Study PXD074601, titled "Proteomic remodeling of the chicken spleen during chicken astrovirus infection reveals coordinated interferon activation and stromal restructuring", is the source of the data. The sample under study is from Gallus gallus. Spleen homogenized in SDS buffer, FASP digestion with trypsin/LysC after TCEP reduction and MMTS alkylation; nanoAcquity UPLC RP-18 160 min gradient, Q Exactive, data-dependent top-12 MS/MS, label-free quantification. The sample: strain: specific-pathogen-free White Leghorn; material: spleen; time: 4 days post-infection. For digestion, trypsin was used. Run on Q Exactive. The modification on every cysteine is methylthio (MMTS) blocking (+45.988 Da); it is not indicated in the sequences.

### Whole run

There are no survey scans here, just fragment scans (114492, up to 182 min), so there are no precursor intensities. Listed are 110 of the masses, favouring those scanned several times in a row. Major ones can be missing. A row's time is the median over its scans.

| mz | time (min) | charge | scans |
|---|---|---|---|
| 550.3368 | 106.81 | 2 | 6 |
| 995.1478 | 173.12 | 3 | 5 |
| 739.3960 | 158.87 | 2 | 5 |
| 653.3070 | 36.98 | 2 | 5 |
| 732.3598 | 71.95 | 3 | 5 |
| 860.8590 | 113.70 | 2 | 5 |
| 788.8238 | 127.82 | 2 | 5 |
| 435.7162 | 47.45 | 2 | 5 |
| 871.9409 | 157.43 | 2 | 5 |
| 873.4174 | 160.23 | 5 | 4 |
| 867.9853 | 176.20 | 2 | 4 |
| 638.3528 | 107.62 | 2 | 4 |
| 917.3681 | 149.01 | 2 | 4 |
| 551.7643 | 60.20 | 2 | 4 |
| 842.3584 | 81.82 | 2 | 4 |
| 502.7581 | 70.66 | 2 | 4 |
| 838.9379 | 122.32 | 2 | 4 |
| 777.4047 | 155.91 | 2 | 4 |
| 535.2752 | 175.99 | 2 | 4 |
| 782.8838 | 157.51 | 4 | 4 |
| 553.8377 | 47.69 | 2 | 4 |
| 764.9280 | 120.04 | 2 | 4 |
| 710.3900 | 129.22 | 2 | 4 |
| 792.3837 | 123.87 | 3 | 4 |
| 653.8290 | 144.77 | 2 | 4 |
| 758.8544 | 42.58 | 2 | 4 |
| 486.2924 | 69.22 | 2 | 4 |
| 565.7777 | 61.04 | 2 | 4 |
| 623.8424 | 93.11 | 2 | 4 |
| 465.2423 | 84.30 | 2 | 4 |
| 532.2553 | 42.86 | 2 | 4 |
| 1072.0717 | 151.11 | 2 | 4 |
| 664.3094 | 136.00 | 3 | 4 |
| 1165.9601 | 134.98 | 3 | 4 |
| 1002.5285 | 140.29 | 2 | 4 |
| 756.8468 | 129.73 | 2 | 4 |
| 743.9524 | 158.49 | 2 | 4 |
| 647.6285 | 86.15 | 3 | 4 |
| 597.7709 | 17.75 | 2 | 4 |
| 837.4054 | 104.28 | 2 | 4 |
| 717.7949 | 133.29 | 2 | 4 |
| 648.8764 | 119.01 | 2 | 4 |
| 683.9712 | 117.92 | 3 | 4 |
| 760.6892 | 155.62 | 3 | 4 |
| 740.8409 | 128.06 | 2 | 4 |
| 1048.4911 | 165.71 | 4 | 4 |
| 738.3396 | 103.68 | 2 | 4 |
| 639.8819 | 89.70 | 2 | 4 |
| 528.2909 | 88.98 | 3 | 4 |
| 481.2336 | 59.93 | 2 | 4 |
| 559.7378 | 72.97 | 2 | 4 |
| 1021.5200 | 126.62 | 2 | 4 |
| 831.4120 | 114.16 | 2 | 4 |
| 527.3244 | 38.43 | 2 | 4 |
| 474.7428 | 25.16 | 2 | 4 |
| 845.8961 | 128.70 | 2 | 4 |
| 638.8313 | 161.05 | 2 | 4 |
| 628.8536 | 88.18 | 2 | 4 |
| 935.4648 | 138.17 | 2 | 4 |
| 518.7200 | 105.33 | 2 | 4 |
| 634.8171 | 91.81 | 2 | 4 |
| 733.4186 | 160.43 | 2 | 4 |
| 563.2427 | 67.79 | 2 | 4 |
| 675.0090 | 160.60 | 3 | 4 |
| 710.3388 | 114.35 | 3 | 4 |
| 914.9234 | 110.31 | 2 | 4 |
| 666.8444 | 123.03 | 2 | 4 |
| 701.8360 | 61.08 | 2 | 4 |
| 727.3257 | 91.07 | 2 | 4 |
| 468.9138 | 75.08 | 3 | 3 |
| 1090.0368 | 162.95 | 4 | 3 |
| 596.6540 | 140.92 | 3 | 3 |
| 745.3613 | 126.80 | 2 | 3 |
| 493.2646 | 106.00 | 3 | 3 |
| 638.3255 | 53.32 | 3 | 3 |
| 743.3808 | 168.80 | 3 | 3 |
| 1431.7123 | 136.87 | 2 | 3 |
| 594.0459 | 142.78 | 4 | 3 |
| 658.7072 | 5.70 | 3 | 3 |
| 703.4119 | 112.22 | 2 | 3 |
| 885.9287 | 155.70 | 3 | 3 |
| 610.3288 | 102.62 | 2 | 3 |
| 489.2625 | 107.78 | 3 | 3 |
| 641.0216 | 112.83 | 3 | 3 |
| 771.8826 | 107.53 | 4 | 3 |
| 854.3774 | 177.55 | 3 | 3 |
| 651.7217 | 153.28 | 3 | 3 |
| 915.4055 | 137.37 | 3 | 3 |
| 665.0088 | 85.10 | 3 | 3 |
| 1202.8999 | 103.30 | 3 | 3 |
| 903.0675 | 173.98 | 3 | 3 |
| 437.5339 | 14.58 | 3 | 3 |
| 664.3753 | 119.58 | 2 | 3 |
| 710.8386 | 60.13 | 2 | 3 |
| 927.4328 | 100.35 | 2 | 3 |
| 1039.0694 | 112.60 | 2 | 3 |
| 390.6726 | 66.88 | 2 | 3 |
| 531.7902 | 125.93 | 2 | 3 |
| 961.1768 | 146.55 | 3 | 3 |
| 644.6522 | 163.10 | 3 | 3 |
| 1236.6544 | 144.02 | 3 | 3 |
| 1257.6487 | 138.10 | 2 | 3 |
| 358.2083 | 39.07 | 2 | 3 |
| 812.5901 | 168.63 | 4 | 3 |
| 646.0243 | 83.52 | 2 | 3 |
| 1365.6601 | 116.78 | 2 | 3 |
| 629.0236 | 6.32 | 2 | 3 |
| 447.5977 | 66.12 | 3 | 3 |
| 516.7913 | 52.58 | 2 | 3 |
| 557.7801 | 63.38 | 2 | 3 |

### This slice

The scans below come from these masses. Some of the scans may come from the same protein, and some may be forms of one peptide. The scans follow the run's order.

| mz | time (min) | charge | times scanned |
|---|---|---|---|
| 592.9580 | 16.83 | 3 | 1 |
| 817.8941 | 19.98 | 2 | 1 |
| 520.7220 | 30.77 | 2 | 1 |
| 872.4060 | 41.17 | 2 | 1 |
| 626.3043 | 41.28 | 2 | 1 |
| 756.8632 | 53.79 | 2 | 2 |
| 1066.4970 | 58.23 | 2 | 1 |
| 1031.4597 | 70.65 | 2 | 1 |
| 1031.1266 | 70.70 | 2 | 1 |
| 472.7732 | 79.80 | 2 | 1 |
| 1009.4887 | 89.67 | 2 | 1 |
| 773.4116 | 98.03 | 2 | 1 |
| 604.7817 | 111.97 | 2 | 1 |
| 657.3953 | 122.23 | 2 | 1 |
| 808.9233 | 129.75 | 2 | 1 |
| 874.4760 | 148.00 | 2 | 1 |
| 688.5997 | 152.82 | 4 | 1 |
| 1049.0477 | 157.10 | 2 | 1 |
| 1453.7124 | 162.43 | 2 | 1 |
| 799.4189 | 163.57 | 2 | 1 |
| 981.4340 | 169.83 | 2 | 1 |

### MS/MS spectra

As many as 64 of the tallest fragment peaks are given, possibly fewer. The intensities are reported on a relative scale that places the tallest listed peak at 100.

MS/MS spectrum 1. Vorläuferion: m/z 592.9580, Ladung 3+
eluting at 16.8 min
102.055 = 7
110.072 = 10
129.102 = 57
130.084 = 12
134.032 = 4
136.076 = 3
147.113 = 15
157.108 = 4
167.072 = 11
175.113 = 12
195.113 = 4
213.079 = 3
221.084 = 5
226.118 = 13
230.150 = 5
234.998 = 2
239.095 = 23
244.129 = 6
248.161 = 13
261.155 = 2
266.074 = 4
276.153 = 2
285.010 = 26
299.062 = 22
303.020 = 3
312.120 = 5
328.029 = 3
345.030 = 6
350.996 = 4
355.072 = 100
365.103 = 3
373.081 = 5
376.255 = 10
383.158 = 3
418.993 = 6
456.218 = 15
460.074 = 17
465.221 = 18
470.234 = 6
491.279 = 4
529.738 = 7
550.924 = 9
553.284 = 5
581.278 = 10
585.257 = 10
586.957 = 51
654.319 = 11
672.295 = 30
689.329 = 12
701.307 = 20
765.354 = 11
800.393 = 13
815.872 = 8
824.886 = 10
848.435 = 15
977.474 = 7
Ion assignments:
129.102 → y1-H2O
586.957 → p-H2O+++
672.295 → b6
701.307 → b12++
465.221 → b8++
456.218 → b8-H2O++
147.113 → y1
848.435 → y7
248.161 → y2
800.393 → b7
130.084 → y1-NH3
765.354 → b13++
654.319 → y11++
376.255 → y3
585.257 → b10-H2O++
815.872 → b14++
529.738 → b9++
102.055 → Imm-E
977.474 → y8
244.129 → internal-DK
470.234 → b4
230.150 → y2-H2O
553.284 → y9++
491.279 → y4
Top candidate: RPSESDKEEEVDKTK, probability 99%

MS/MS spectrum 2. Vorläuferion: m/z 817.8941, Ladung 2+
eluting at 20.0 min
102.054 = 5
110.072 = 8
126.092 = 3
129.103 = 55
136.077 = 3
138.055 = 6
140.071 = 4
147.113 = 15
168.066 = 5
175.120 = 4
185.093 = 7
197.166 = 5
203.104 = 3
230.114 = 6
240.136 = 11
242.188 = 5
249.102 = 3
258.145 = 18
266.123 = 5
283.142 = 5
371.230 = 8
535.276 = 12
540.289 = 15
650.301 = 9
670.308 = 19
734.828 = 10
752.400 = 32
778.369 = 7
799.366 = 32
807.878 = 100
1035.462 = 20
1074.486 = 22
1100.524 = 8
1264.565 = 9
Ion assignments:
129.103 → y1-H2O
1035.462 → y10
258.145 → y2-H2O
147.113 → y1
535.276 → y5
1264.565 → y12
650.301 → y6
1100.524 → b10
371.230 → b3
778.369 → y7
102.054 → Imm-E
242.188 → b2
Top candidate: KLETQGEAQDGTTEK, probability 99%

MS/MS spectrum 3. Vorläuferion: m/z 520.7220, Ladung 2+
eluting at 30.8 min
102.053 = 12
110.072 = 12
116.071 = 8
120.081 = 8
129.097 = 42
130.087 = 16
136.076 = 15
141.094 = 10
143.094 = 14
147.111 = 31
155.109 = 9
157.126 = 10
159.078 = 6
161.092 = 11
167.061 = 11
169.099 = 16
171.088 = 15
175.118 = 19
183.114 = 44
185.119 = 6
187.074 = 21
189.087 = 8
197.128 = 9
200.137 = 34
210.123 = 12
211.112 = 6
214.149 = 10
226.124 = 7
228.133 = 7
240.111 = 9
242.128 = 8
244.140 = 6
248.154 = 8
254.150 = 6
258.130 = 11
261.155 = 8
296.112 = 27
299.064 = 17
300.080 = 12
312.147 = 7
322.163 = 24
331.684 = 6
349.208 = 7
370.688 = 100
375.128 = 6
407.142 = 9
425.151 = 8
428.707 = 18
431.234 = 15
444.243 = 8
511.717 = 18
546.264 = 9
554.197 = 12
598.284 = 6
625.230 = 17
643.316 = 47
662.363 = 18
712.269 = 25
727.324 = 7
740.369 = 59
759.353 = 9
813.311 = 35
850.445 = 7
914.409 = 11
Ion assignments:
813.311 → y7
200.137 → a2
147.111 → y1
296.112 → y2
712.269 → y6
511.717 → p-H2O++
625.230 → y5
130.087 → y1-NH3
554.197 → y4
210.123 → b2-H2O
407.142 → y3-H2O
425.151 → y3
727.324 → b7-H2O
228.133 → b2
598.284 → b6-H2O
211.112 → b2-NH3
Top candidate: QVTSAEECK, probability 99%

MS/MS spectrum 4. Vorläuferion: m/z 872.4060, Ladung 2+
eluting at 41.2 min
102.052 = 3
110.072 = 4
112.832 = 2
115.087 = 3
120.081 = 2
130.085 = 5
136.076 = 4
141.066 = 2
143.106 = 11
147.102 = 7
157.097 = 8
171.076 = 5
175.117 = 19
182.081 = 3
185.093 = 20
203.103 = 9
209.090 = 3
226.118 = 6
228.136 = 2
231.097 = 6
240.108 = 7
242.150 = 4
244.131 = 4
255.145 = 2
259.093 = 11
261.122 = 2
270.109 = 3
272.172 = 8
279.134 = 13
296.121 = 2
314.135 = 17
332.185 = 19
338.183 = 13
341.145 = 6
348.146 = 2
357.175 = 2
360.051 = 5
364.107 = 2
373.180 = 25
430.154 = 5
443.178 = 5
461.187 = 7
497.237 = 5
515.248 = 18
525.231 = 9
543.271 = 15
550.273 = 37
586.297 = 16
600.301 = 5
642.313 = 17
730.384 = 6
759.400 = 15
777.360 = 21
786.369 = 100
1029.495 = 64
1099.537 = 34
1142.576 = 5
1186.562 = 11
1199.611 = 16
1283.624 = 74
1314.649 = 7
Ion assignments:
1283.624 → y12
550.273 → y10++
1099.537 → y10
185.093 → b2-H2O
175.117 → y1
642.313 → y12++
314.135 → b3-H2O
759.400 → y7
1186.562 → y11
525.231 → internal-PSPQD
203.103 → b2
272.172 → y2
461.187 → b4
341.145 → internal-PQD
443.178 → b4-H2O
255.145 → y2-NH3
Top candidate: TTEEPSPQDSEAVTPR, probability 90%

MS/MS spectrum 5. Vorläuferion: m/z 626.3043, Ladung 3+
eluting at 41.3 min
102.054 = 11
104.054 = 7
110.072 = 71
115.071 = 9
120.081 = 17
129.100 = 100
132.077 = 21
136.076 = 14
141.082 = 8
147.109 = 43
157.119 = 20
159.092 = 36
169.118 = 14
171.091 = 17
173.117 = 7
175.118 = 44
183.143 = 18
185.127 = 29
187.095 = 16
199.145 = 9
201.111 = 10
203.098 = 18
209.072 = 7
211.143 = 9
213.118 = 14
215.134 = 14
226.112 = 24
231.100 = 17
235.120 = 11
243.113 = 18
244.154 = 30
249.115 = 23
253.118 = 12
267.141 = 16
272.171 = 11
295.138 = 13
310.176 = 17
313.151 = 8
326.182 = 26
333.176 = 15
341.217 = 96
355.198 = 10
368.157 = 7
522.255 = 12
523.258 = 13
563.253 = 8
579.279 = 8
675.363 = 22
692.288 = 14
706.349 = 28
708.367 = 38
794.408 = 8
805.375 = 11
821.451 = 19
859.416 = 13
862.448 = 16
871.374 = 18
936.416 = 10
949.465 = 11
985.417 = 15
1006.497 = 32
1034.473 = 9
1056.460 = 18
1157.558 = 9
Ion assignments:
341.217 → y3
110.072 → Imm-H
708.367 → y6
821.451 → y7
1056.460 → b10
871.374 → b8
231.100 → b2
985.417 → b9
102.054 → Imm-E
368.157 → internal-ETH
Top candidate: TETHSLSDNALTEHPPK, probability 75%; or other, probability 25%

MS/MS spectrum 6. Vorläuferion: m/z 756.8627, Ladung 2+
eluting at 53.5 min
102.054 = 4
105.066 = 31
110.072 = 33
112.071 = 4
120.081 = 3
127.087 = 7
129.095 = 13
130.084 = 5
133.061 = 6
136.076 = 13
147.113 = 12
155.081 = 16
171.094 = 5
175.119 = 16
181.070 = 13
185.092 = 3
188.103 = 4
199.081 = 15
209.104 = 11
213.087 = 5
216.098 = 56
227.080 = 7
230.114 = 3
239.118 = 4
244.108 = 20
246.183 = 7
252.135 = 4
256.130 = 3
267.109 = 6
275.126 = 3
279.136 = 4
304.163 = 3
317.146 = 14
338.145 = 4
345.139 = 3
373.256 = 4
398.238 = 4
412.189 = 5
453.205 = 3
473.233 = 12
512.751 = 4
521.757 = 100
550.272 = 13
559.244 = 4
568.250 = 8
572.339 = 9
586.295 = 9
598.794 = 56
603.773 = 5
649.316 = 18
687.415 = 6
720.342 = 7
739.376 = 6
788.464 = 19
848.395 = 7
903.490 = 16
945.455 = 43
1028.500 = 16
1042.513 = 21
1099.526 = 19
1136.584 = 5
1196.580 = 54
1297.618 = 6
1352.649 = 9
Ion assignments:
521.757 → y10++
598.794 → y12++
216.098 → b2
1196.580 → y12
945.455 → y9
1042.513 → y10
244.108 → internal-WG
1099.526 → y11
649.316 → y13++
155.081 → internal-PG
175.119 → y1
317.146 → b3
550.272 → y11++
473.233 → y9++
127.087 → internal-PG-CO
848.395 → y8
720.342 → y6
1297.618 → y13
252.135 → internal-PGP
188.103 → a2
512.751 → y10-H2O++
453.205 → b5-H2O
230.114 → internal-QT
256.130 → internal-TPG
Top candidate: SQTPGPPGASQWGSR, probability 99%

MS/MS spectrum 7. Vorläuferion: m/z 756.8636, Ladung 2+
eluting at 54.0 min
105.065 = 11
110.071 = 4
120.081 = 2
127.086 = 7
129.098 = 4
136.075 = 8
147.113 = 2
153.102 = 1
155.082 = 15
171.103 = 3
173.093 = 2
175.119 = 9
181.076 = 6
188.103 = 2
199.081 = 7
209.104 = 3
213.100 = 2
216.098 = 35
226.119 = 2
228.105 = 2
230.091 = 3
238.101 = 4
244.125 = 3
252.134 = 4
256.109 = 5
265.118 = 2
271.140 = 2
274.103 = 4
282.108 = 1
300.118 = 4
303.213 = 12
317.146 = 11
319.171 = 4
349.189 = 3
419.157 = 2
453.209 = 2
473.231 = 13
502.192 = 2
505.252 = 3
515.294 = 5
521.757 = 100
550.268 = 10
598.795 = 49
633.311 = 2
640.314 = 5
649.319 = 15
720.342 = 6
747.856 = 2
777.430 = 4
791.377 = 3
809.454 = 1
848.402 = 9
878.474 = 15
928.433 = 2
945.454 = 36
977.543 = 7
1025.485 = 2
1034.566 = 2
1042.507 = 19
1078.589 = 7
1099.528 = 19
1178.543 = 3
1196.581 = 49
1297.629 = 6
Same precursor as scan 6. Shared peaks include scan 6's y10, y10++, y11, y11++, y12, y12++, y13 and y13++.
Ion assignments:
521.757 → y10++
598.795 → y12++
1196.581 → y12
945.454 → y9
216.098 → b2
1099.528 → y11
1042.507 → y10
155.082 → internal-PG
649.319 → y13++
473.231 → y9++
317.146 → b3
550.268 → y11++
175.119 → y1
848.402 → y8
127.086 → internal-PG-CO
1297.629 → y13
720.342 → y6
640.314 → y13-H2O++
319.171 → y3
252.134 → internal-PGP
300.118 → b3-NH3
505.252 → y4
791.377 → y7
349.189 → internal-PGPP
747.856 → p-H2O++
453.209 → b5-H2O
226.119 → internal-PGA
1025.485 → y10-NH3
633.311 → y5
928.433 → y9-NH3
188.103 → a2
Top candidate: SQTPGPPGASQWGSR, probability 99%

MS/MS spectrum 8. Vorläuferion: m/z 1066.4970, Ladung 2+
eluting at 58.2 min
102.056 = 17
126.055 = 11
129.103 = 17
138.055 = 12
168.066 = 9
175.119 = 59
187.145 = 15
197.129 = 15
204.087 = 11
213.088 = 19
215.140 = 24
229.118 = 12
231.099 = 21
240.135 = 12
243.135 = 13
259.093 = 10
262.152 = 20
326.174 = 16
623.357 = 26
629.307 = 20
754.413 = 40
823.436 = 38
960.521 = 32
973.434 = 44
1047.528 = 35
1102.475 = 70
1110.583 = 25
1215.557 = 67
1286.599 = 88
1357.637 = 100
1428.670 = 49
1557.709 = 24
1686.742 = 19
Ion assignments:
1357.637 → y12
1286.599 → y11
1102.475 → y9
1215.557 → y10
175.119 → y1
1428.670 → y13
973.434 → y8
215.140 → b2
1557.709 → y14
231.099 → internal-TE
262.152 → y2
629.307 → y5
213.088 → internal-TE-H2O
1686.742 → y15
102.056 → Imm-E
326.174 → b3-H2O
187.145 → a2
197.129 → b2-H2O
243.135 → internal-LE
259.093 → internal-EE
Top candidate: LTETEEAAALESEQHTESR with an M+1 precursor, probability 99%

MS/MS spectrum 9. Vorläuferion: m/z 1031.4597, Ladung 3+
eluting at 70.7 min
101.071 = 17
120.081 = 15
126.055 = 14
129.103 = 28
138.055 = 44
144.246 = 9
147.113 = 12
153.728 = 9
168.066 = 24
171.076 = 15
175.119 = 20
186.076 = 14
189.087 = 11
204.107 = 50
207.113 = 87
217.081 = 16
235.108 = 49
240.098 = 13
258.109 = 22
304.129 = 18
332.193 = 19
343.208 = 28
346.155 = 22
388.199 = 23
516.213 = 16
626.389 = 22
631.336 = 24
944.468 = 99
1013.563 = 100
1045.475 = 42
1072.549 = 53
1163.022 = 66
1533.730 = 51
Ion assignments:
944.468 → y9
207.113 → a2
1072.549 → y10
235.108 → b2
1045.475 → y19++
129.103 → y1-H2O
631.336 → y6
332.193 → y3
304.129 → b3-H2O
101.071 → Imm-Q
120.081 → Imm-F
147.113 → y1
Top candidate: SFSTSEQSFDTEDDQQSVKPTDEGLQGK with an M+2 precursor, probability 65%; or SFSTSEQSFDTEDDQ[Deamidated]QSVKPTDEGLQGK with an M+1 precursor, probability 10%; or SFSTSEQSFDTEDDQQ[Deamidated]SVKPTDEGLQGK with an M+1 precursor, probability 10%; or other, probability 15%

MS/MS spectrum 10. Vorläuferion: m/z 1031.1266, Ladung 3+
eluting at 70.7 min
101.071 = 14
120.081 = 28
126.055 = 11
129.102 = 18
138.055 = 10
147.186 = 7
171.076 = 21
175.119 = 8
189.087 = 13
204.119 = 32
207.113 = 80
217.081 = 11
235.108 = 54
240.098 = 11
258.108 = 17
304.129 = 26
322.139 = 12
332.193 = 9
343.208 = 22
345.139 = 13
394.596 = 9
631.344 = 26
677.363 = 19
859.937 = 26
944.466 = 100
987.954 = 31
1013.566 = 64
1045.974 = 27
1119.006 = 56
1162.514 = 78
Ion assignments:
944.466 → y9
207.113 → a2
1162.514 → y21++
1119.006 → y20++
235.108 → b2
987.954 → y18++
120.081 → Imm-F
631.344 → y6
304.129 → b3-H2O
171.076 → internal-ST-H2O
129.102 → y1-H2O
258.108 → internal-EQ
101.071 → Imm-Q
189.087 → internal-ST
345.139 → internal-SEQ
322.139 → b3
240.098 → internal-EQ-H2O
217.081 → internal-SE
332.193 → y3
Top candidate: SFSTSEQSFDTEDDQQSVKPTDEGLQGK with an M+1 precursor, probability 90%

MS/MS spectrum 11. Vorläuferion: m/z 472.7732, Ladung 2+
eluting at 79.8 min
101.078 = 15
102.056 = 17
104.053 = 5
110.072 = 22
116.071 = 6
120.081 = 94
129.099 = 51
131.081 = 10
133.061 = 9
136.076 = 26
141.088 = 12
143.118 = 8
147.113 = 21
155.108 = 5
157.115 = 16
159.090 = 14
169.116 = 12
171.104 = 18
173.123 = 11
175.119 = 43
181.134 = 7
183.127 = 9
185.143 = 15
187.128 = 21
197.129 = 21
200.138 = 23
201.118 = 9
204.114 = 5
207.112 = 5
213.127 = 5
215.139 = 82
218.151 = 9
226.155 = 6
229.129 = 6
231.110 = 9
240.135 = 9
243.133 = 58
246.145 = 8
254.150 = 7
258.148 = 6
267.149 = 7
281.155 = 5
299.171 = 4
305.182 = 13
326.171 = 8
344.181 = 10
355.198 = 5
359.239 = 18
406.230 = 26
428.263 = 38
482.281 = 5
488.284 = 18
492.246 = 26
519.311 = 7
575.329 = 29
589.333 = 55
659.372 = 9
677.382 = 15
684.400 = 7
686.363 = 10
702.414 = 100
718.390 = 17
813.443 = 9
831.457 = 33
Ion assignments:
702.414 → y6
215.139 → a2
243.133 → b2
589.333 → y5
175.119 → y1
831.457 → y7
359.239 → y3
488.284 → y4
102.056 → Imm-E
344.181 → internal-ELT
813.443 → y7-H2O
326.171 → internal-ELT-H2O
684.400 → y6-H2O
229.129 → y2-NH3
Top candidate: LELTELAR, probability 98%

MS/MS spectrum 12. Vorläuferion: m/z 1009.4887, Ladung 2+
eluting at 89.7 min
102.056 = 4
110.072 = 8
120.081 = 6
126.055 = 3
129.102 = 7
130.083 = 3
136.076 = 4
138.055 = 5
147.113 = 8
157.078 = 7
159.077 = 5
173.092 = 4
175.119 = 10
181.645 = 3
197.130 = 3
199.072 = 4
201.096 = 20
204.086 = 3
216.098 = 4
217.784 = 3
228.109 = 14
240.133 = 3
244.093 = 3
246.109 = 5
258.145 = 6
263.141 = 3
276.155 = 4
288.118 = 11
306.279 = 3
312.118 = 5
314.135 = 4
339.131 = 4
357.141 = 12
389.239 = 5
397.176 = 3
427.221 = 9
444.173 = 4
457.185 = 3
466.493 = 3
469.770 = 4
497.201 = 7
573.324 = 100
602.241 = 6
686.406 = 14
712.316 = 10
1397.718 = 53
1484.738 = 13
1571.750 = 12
Ion assignments:
573.324 → y5
1397.718 → y12
686.406 → y6
1484.738 → y13
357.141 → b4-H2O
288.118 → b3
712.316 → internal-PEELNE
427.221 → internal-EIPS
147.113 → y1
129.102 → y1-H2O
602.241 → b7-H2O
258.145 → y2-H2O
159.077 → internal-SA
389.239 → y3
246.109 → internal-SSA
102.056 → Imm-E
314.135 → internal-SPE
276.155 → y2
216.098 → internal-NE-CO
173.092 → a2
244.093 → internal-NE
Top candidate: AESSASSPEELNEIPSLEK with an M+1 precursor, probability 98%

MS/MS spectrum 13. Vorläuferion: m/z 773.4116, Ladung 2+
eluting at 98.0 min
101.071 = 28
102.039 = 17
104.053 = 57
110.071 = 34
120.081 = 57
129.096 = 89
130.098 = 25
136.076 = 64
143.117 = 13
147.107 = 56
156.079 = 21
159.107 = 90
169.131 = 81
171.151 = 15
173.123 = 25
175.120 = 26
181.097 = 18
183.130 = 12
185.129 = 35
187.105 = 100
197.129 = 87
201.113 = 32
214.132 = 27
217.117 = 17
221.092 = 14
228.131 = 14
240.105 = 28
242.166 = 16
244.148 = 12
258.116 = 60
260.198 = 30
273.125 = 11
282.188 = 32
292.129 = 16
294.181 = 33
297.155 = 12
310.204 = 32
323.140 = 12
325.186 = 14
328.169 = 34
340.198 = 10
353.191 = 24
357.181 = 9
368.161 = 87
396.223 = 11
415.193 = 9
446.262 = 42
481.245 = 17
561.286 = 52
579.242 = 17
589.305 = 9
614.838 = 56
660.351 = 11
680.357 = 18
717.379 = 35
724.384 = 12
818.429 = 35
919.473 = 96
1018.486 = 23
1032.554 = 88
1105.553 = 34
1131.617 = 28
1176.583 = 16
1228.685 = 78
Ion assignments:
187.105 → b2
919.473 → y9
1032.554 → y10
1228.685 → y12
104.053 → Imm-M
614.838 → y12++
561.286 → y5
446.262 → y4
717.379 → y7
818.429 → y8
328.169 → internal-VMP
260.198 → y2
1131.617 → y11
680.357 → y13++
660.351 → y6
415.193 → b4
Top candidate: SVMPVITTGVN[Deamidated]GELK, probability 99%

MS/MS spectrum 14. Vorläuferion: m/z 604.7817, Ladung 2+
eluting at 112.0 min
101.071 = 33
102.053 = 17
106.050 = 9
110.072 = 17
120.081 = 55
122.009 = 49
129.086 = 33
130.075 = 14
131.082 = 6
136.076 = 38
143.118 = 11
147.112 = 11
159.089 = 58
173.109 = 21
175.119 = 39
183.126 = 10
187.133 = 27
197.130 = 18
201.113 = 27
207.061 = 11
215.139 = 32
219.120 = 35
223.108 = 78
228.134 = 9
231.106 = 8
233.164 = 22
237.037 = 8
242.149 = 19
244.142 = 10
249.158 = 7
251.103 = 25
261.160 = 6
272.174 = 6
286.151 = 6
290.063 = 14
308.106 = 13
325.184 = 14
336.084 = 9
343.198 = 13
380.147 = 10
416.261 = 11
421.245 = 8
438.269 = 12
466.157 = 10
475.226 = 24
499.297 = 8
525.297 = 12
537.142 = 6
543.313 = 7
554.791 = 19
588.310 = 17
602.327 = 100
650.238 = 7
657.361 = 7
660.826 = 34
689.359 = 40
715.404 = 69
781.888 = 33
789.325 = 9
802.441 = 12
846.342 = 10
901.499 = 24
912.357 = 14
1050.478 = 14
Ion assignments:
602.327 → y5
715.404 → y6
159.089 → Imm-W
175.119 → y1
101.071 → Imm-Q
901.499 → y7
102.053 → Imm-E
1050.478 → y8
290.063 → b3-H2O
416.261 → y3
131.082 → a2
286.151 → y2-NH3
Top candidate: ASCWLGELQR, probability 99%

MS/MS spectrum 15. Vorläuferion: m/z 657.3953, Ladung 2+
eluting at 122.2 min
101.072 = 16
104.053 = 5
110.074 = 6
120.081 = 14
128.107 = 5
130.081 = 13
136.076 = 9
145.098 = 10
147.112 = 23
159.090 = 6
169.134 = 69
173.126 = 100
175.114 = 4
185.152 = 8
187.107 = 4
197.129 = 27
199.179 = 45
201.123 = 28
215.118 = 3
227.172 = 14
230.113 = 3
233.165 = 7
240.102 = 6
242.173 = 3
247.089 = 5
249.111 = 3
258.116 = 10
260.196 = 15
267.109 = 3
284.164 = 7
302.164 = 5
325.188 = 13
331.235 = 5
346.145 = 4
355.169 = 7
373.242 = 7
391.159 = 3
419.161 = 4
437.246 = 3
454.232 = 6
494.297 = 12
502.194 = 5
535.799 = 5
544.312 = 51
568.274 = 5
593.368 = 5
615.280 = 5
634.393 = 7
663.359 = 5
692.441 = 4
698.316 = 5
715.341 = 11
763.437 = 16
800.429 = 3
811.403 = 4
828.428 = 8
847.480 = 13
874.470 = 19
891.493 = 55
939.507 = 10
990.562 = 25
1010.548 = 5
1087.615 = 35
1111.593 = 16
Ion assignments:
891.493 → y7
544.312 → y9++
199.179 → a2
1087.615 → y9
990.562 → y8
147.112 → y1
874.470 → y7-NH3
763.437 → y6
101.072 → Imm-Q
260.196 → y2
120.081 → Imm-F
227.172 → b2
325.188 → internal-PVQ
715.341 → internal-PVQENF
634.393 → y5
454.232 → internal-PVQE
535.799 → y9-NH3++
568.274 → internal-PVQEN
391.159 → internal-ENF
437.246 → y7-H2O++
Top candidate: LLPVQENFLIK, probability 50%; or LLPVQENFLLK, probability 50%

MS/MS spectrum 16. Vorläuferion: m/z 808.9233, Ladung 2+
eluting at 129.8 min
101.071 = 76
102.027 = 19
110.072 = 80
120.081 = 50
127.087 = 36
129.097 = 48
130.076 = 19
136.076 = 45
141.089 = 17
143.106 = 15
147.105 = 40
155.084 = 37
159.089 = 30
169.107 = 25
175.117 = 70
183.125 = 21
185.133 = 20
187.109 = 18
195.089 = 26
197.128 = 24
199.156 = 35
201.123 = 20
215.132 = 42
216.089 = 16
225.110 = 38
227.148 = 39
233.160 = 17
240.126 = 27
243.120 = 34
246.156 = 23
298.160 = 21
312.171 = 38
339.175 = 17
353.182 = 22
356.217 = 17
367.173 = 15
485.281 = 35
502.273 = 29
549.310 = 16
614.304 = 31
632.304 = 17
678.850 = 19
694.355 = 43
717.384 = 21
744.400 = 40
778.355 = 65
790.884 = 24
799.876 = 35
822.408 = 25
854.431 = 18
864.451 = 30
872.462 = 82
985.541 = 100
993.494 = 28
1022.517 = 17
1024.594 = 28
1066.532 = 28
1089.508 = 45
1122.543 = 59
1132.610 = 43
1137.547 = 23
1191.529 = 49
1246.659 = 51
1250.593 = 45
Ion assignments:
985.541 → y8
872.462 → y7
101.071 → Imm-Q
175.117 → y1
1246.659 → y10
120.081 → Imm-F
1132.610 → y9
744.400 → y6
502.273 → y4
246.156 → y2
353.182 → b3-H2O
678.850 → y11-H2O++
632.304 → b5
Top candidate: ELQNFIQELQQAR, probability 99%

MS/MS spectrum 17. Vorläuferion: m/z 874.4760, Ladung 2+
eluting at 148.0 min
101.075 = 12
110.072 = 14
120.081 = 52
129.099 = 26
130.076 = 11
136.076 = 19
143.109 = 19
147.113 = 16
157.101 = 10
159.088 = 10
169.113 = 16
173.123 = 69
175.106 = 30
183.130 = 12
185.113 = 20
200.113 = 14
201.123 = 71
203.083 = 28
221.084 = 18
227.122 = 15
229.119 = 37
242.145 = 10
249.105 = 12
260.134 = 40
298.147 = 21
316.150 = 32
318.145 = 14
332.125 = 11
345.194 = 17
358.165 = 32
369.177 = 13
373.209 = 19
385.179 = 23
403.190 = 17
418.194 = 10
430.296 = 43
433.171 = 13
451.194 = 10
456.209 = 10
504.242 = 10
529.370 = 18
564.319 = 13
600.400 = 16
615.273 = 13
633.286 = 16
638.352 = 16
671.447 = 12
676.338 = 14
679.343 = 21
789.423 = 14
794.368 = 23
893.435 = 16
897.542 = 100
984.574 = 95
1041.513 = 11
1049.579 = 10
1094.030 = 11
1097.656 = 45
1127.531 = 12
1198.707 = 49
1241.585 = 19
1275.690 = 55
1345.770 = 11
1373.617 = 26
Ion assignments:
897.542 → y9
984.574 → y10
201.123 → b2
120.081 → Imm-F
1198.707 → y12
1097.656 → y11
430.296 → y4
229.119 → internal-LD
316.150 → b3
529.370 → y5
147.113 → y1
633.286 → b6-H2O
600.400 → y6
369.177 → internal-PEAA
671.447 → y7
1345.770 → y13
Top candidate: SLDSFTLSPEAAVGLLK, probability 99%

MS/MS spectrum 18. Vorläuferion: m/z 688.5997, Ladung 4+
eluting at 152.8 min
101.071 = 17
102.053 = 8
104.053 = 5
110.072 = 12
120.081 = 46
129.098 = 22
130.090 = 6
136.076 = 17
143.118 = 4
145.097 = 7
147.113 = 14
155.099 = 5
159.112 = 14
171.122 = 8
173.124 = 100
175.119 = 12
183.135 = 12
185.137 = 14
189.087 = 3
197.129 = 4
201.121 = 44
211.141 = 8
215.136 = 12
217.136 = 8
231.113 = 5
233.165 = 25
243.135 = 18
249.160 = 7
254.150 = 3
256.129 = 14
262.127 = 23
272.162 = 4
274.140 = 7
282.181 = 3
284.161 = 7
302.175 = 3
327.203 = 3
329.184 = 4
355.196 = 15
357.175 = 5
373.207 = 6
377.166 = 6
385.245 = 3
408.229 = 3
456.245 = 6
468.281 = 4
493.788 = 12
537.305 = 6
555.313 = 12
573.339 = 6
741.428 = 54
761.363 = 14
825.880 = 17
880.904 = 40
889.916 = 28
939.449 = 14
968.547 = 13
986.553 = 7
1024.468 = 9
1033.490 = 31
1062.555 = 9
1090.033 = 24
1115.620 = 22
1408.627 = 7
Ion assignments:
201.121 → b2
880.904 → y15-H2O++
1033.490 → y18++
889.916 → y15++
1090.033 → y19++
101.071 → Imm-Q
825.880 → y14++
355.196 → b4-H2O
256.129 → internal-TAT-H2O
939.449 → y16++
761.363 → y13++
147.113 → y1
555.313 → b6-H2O
1024.468 → y18-H2O++
284.161 → b3-H2O
274.140 → internal-TAT
1408.627 → y12
456.245 → b5-H2O
373.207 → b4
377.166 → y3
357.175 → internal-VQE
272.162 → internal-VTA
254.150 → internal-VTA-H2O
302.175 → b3
189.087 → y3++
385.245 → internal-ATVI
Top candidate: TVTATVISTVQEIESEVKDDTKDDK, probability 99%

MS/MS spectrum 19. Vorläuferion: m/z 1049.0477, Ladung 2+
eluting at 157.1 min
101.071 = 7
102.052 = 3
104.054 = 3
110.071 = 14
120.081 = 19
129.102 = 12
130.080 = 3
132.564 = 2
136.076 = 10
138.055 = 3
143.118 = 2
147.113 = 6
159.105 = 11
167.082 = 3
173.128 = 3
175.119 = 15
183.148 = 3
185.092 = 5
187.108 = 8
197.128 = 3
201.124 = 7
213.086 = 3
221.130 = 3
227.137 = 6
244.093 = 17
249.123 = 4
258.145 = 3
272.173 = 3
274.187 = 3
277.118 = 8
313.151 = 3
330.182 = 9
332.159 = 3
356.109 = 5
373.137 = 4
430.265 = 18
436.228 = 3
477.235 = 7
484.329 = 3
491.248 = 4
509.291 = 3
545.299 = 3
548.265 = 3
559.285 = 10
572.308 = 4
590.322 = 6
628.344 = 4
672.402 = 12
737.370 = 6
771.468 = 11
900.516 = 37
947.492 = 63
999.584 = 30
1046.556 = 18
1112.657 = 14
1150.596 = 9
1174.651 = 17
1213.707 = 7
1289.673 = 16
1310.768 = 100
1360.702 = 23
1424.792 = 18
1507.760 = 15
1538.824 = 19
Ion assignments:
1310.768 → y12
947.492 → y17-NH3++
900.516 → y8
999.584 → y9
1538.824 → y14
1424.792 → y13
244.093 → internal-DQ
175.119 → y1
1112.657 → y10
672.402 → y6
771.468 → y7
187.108 → b2
1213.707 → y11
101.071 → Imm-Q
373.137 → internal-DQE
313.151 → internal-NPT
274.187 → y2
Top candidate: SVDQENNPTLVEVLEGVVR, probability 99%
Likely co-fragmented peptide: VTFELFADKVPITAENFR, 2+, precursor 1049.05. Ions: b2 201.124, y3 436.228, b4 477.235, y9 1046.556, y10 1174.651, y11 1289.673

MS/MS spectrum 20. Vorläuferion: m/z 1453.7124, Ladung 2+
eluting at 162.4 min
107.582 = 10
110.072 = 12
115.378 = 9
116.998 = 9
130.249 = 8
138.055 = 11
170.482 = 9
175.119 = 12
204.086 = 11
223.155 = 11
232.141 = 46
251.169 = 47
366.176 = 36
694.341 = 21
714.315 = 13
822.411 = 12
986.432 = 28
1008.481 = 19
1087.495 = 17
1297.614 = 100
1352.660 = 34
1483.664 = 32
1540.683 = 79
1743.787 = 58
Ion assignments: none made
Top candidate: no peptide assigned

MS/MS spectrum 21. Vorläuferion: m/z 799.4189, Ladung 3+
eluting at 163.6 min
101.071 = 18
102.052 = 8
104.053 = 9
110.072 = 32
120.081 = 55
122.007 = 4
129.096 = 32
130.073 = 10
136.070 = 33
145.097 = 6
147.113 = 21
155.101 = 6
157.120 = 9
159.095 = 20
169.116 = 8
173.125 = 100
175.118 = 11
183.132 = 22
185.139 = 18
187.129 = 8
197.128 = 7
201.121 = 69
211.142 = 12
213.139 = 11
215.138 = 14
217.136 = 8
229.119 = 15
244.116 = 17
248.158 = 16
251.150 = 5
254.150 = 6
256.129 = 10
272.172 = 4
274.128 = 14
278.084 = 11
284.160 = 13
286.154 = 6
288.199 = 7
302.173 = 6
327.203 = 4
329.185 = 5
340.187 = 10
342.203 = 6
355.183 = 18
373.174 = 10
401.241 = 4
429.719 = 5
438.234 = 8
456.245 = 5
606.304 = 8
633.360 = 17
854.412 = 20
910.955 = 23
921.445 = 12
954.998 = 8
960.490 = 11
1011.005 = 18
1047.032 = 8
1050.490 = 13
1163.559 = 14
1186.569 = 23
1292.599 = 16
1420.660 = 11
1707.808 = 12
Ion assignments:
173.125 → a2
201.121 → b2
910.955 → y16++
147.113 → y1
854.412 → y15++
101.071 → Imm-Q
1011.005 → y18++
1292.599 → y11
248.158 → y2
1163.559 → y10
284.160 → b3-H2O
1050.490 → y9
921.445 → y8
1707.808 → y15
1420.660 → y12
960.490 → y17++
606.304 → y5
302.173 → b3
456.245 → b5-H2O
Top candidate: TVTATVISTVQEIESEVKDDTK with an M+3 precursor, probability 99%

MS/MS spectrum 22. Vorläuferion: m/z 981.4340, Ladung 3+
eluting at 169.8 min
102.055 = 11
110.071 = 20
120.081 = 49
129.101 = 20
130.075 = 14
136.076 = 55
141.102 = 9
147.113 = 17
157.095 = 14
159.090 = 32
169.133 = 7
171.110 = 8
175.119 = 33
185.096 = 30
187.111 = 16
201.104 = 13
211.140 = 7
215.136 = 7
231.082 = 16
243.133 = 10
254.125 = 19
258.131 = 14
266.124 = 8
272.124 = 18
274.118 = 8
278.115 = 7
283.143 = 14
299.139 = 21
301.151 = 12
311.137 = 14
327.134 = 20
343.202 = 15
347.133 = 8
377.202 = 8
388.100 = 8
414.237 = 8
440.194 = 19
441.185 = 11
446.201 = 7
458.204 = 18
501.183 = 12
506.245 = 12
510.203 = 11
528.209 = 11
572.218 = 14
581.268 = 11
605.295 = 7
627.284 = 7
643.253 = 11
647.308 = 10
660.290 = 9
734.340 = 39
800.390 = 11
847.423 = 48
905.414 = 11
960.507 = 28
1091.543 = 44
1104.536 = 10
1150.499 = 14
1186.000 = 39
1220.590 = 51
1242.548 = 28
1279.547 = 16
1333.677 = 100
Ion assignments:
1186.000 → y20++
159.090 → Imm-W
1242.548 → y21++
129.101 → y1-H2O
440.194 → b4-H2O
458.204 → b4
272.124 → b3
147.113 → y1
1279.547 → y10
157.095 → a2
1150.499 → y9
506.245 → y4
102.055 → Imm-E
800.390 → b8
377.202 → y3
Top candidate: SPSWISAALTECIEQEEEEEKETEK with an M+1 precursor, probability 90%

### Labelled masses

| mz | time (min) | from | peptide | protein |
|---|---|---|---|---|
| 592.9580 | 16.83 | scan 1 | RPSESDKEEEVDKTK | AKAP12 |
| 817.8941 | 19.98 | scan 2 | KLETQGEAQDGTTEK | AKAP12 |
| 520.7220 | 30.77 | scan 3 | QVTSAEECK | TNPO3 |
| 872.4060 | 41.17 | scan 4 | TTEEPSPQDSEAVTPR | AKAP12 |
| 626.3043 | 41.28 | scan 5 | TETHSLSDNALTEHPPK (uncertain) | AKAP12, if the peptide is right |
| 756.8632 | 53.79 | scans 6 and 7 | SQTPGPPGASQWGSR | DAZAP1 |
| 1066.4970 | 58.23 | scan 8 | LTETEEAAALESEQHTESR with an M+1 precursor | AKAP12 |
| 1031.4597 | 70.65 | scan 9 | SFSTSEQSFDTEDDQQSVKPTDEGLQGK with an M+2 precursor (uncertain) | AKAP12 |
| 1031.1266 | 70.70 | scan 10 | SFSTSEQSFDTEDDQQSVKPTDEGLQGK with an M+1 precursor | AKAP12 |
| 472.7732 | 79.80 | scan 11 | LELTELAR | CALB1 |
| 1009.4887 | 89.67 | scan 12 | AESSASSPEELNEIPSLEK with an M+1 precursor | AKAP12 |
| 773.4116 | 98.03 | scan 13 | SVMPVITTGVN[Deamidated]GELK | AKAP12 |
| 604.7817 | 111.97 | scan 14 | ASCWLGELQR | TNPO3 |
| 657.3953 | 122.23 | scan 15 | LLPVQENFLIK (I or L uncertain) | CALB1 (or a close relative) |
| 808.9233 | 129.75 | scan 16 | ELQNFIQELQQAR | CALB1 |
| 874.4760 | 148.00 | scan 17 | SLDSFTLSPEAAVGLLK | TNPO3 |
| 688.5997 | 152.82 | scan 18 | TVTATVISTVQEIESEVKDDTKDDK | AKAP12 |
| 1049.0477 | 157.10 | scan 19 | SVDQENNPTLVEVLEGVVR | TNPO3 |
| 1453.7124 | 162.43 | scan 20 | not assigned | - |
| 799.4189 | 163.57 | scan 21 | TVTATVISTVQEIESEVKDDTK with an M+3 precursor | AKAP12 |
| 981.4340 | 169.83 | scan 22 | SPSWISAALTECIEQEEEEEKETEK with an M+1 precursor | AKAP12 |

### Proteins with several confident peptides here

- Scans 1, 2, 4, 8, 9, 10, 12, 13, 18, 21 and 22: 10 peptides of A-kinase anchoring protein 12 (AKAP12, A0A8V0XQ88). These scans cover residues 412-426, 513-527, 546-573, 670-688, 731-745, 1030-1054, 1183-1207, 1301-1316 and 1795-1813 of its 1995 residues. Scan 5 may belong here too.
- Scans 3, 14, 17 and 19: 4 peptides of Transportin-3 (TNPO3, A0A8V0XRY4). These scans cover residues 32-41, 452-470, 549-565 and 903-911 of its 925 residues.
- Scans 11, 15 and 16: 3 peptides of Calbindin (CALB1, P04354). These scans cover residues 36-48 and 163-181 of its 262 residues. 1 of the peptides could also come from a close relative.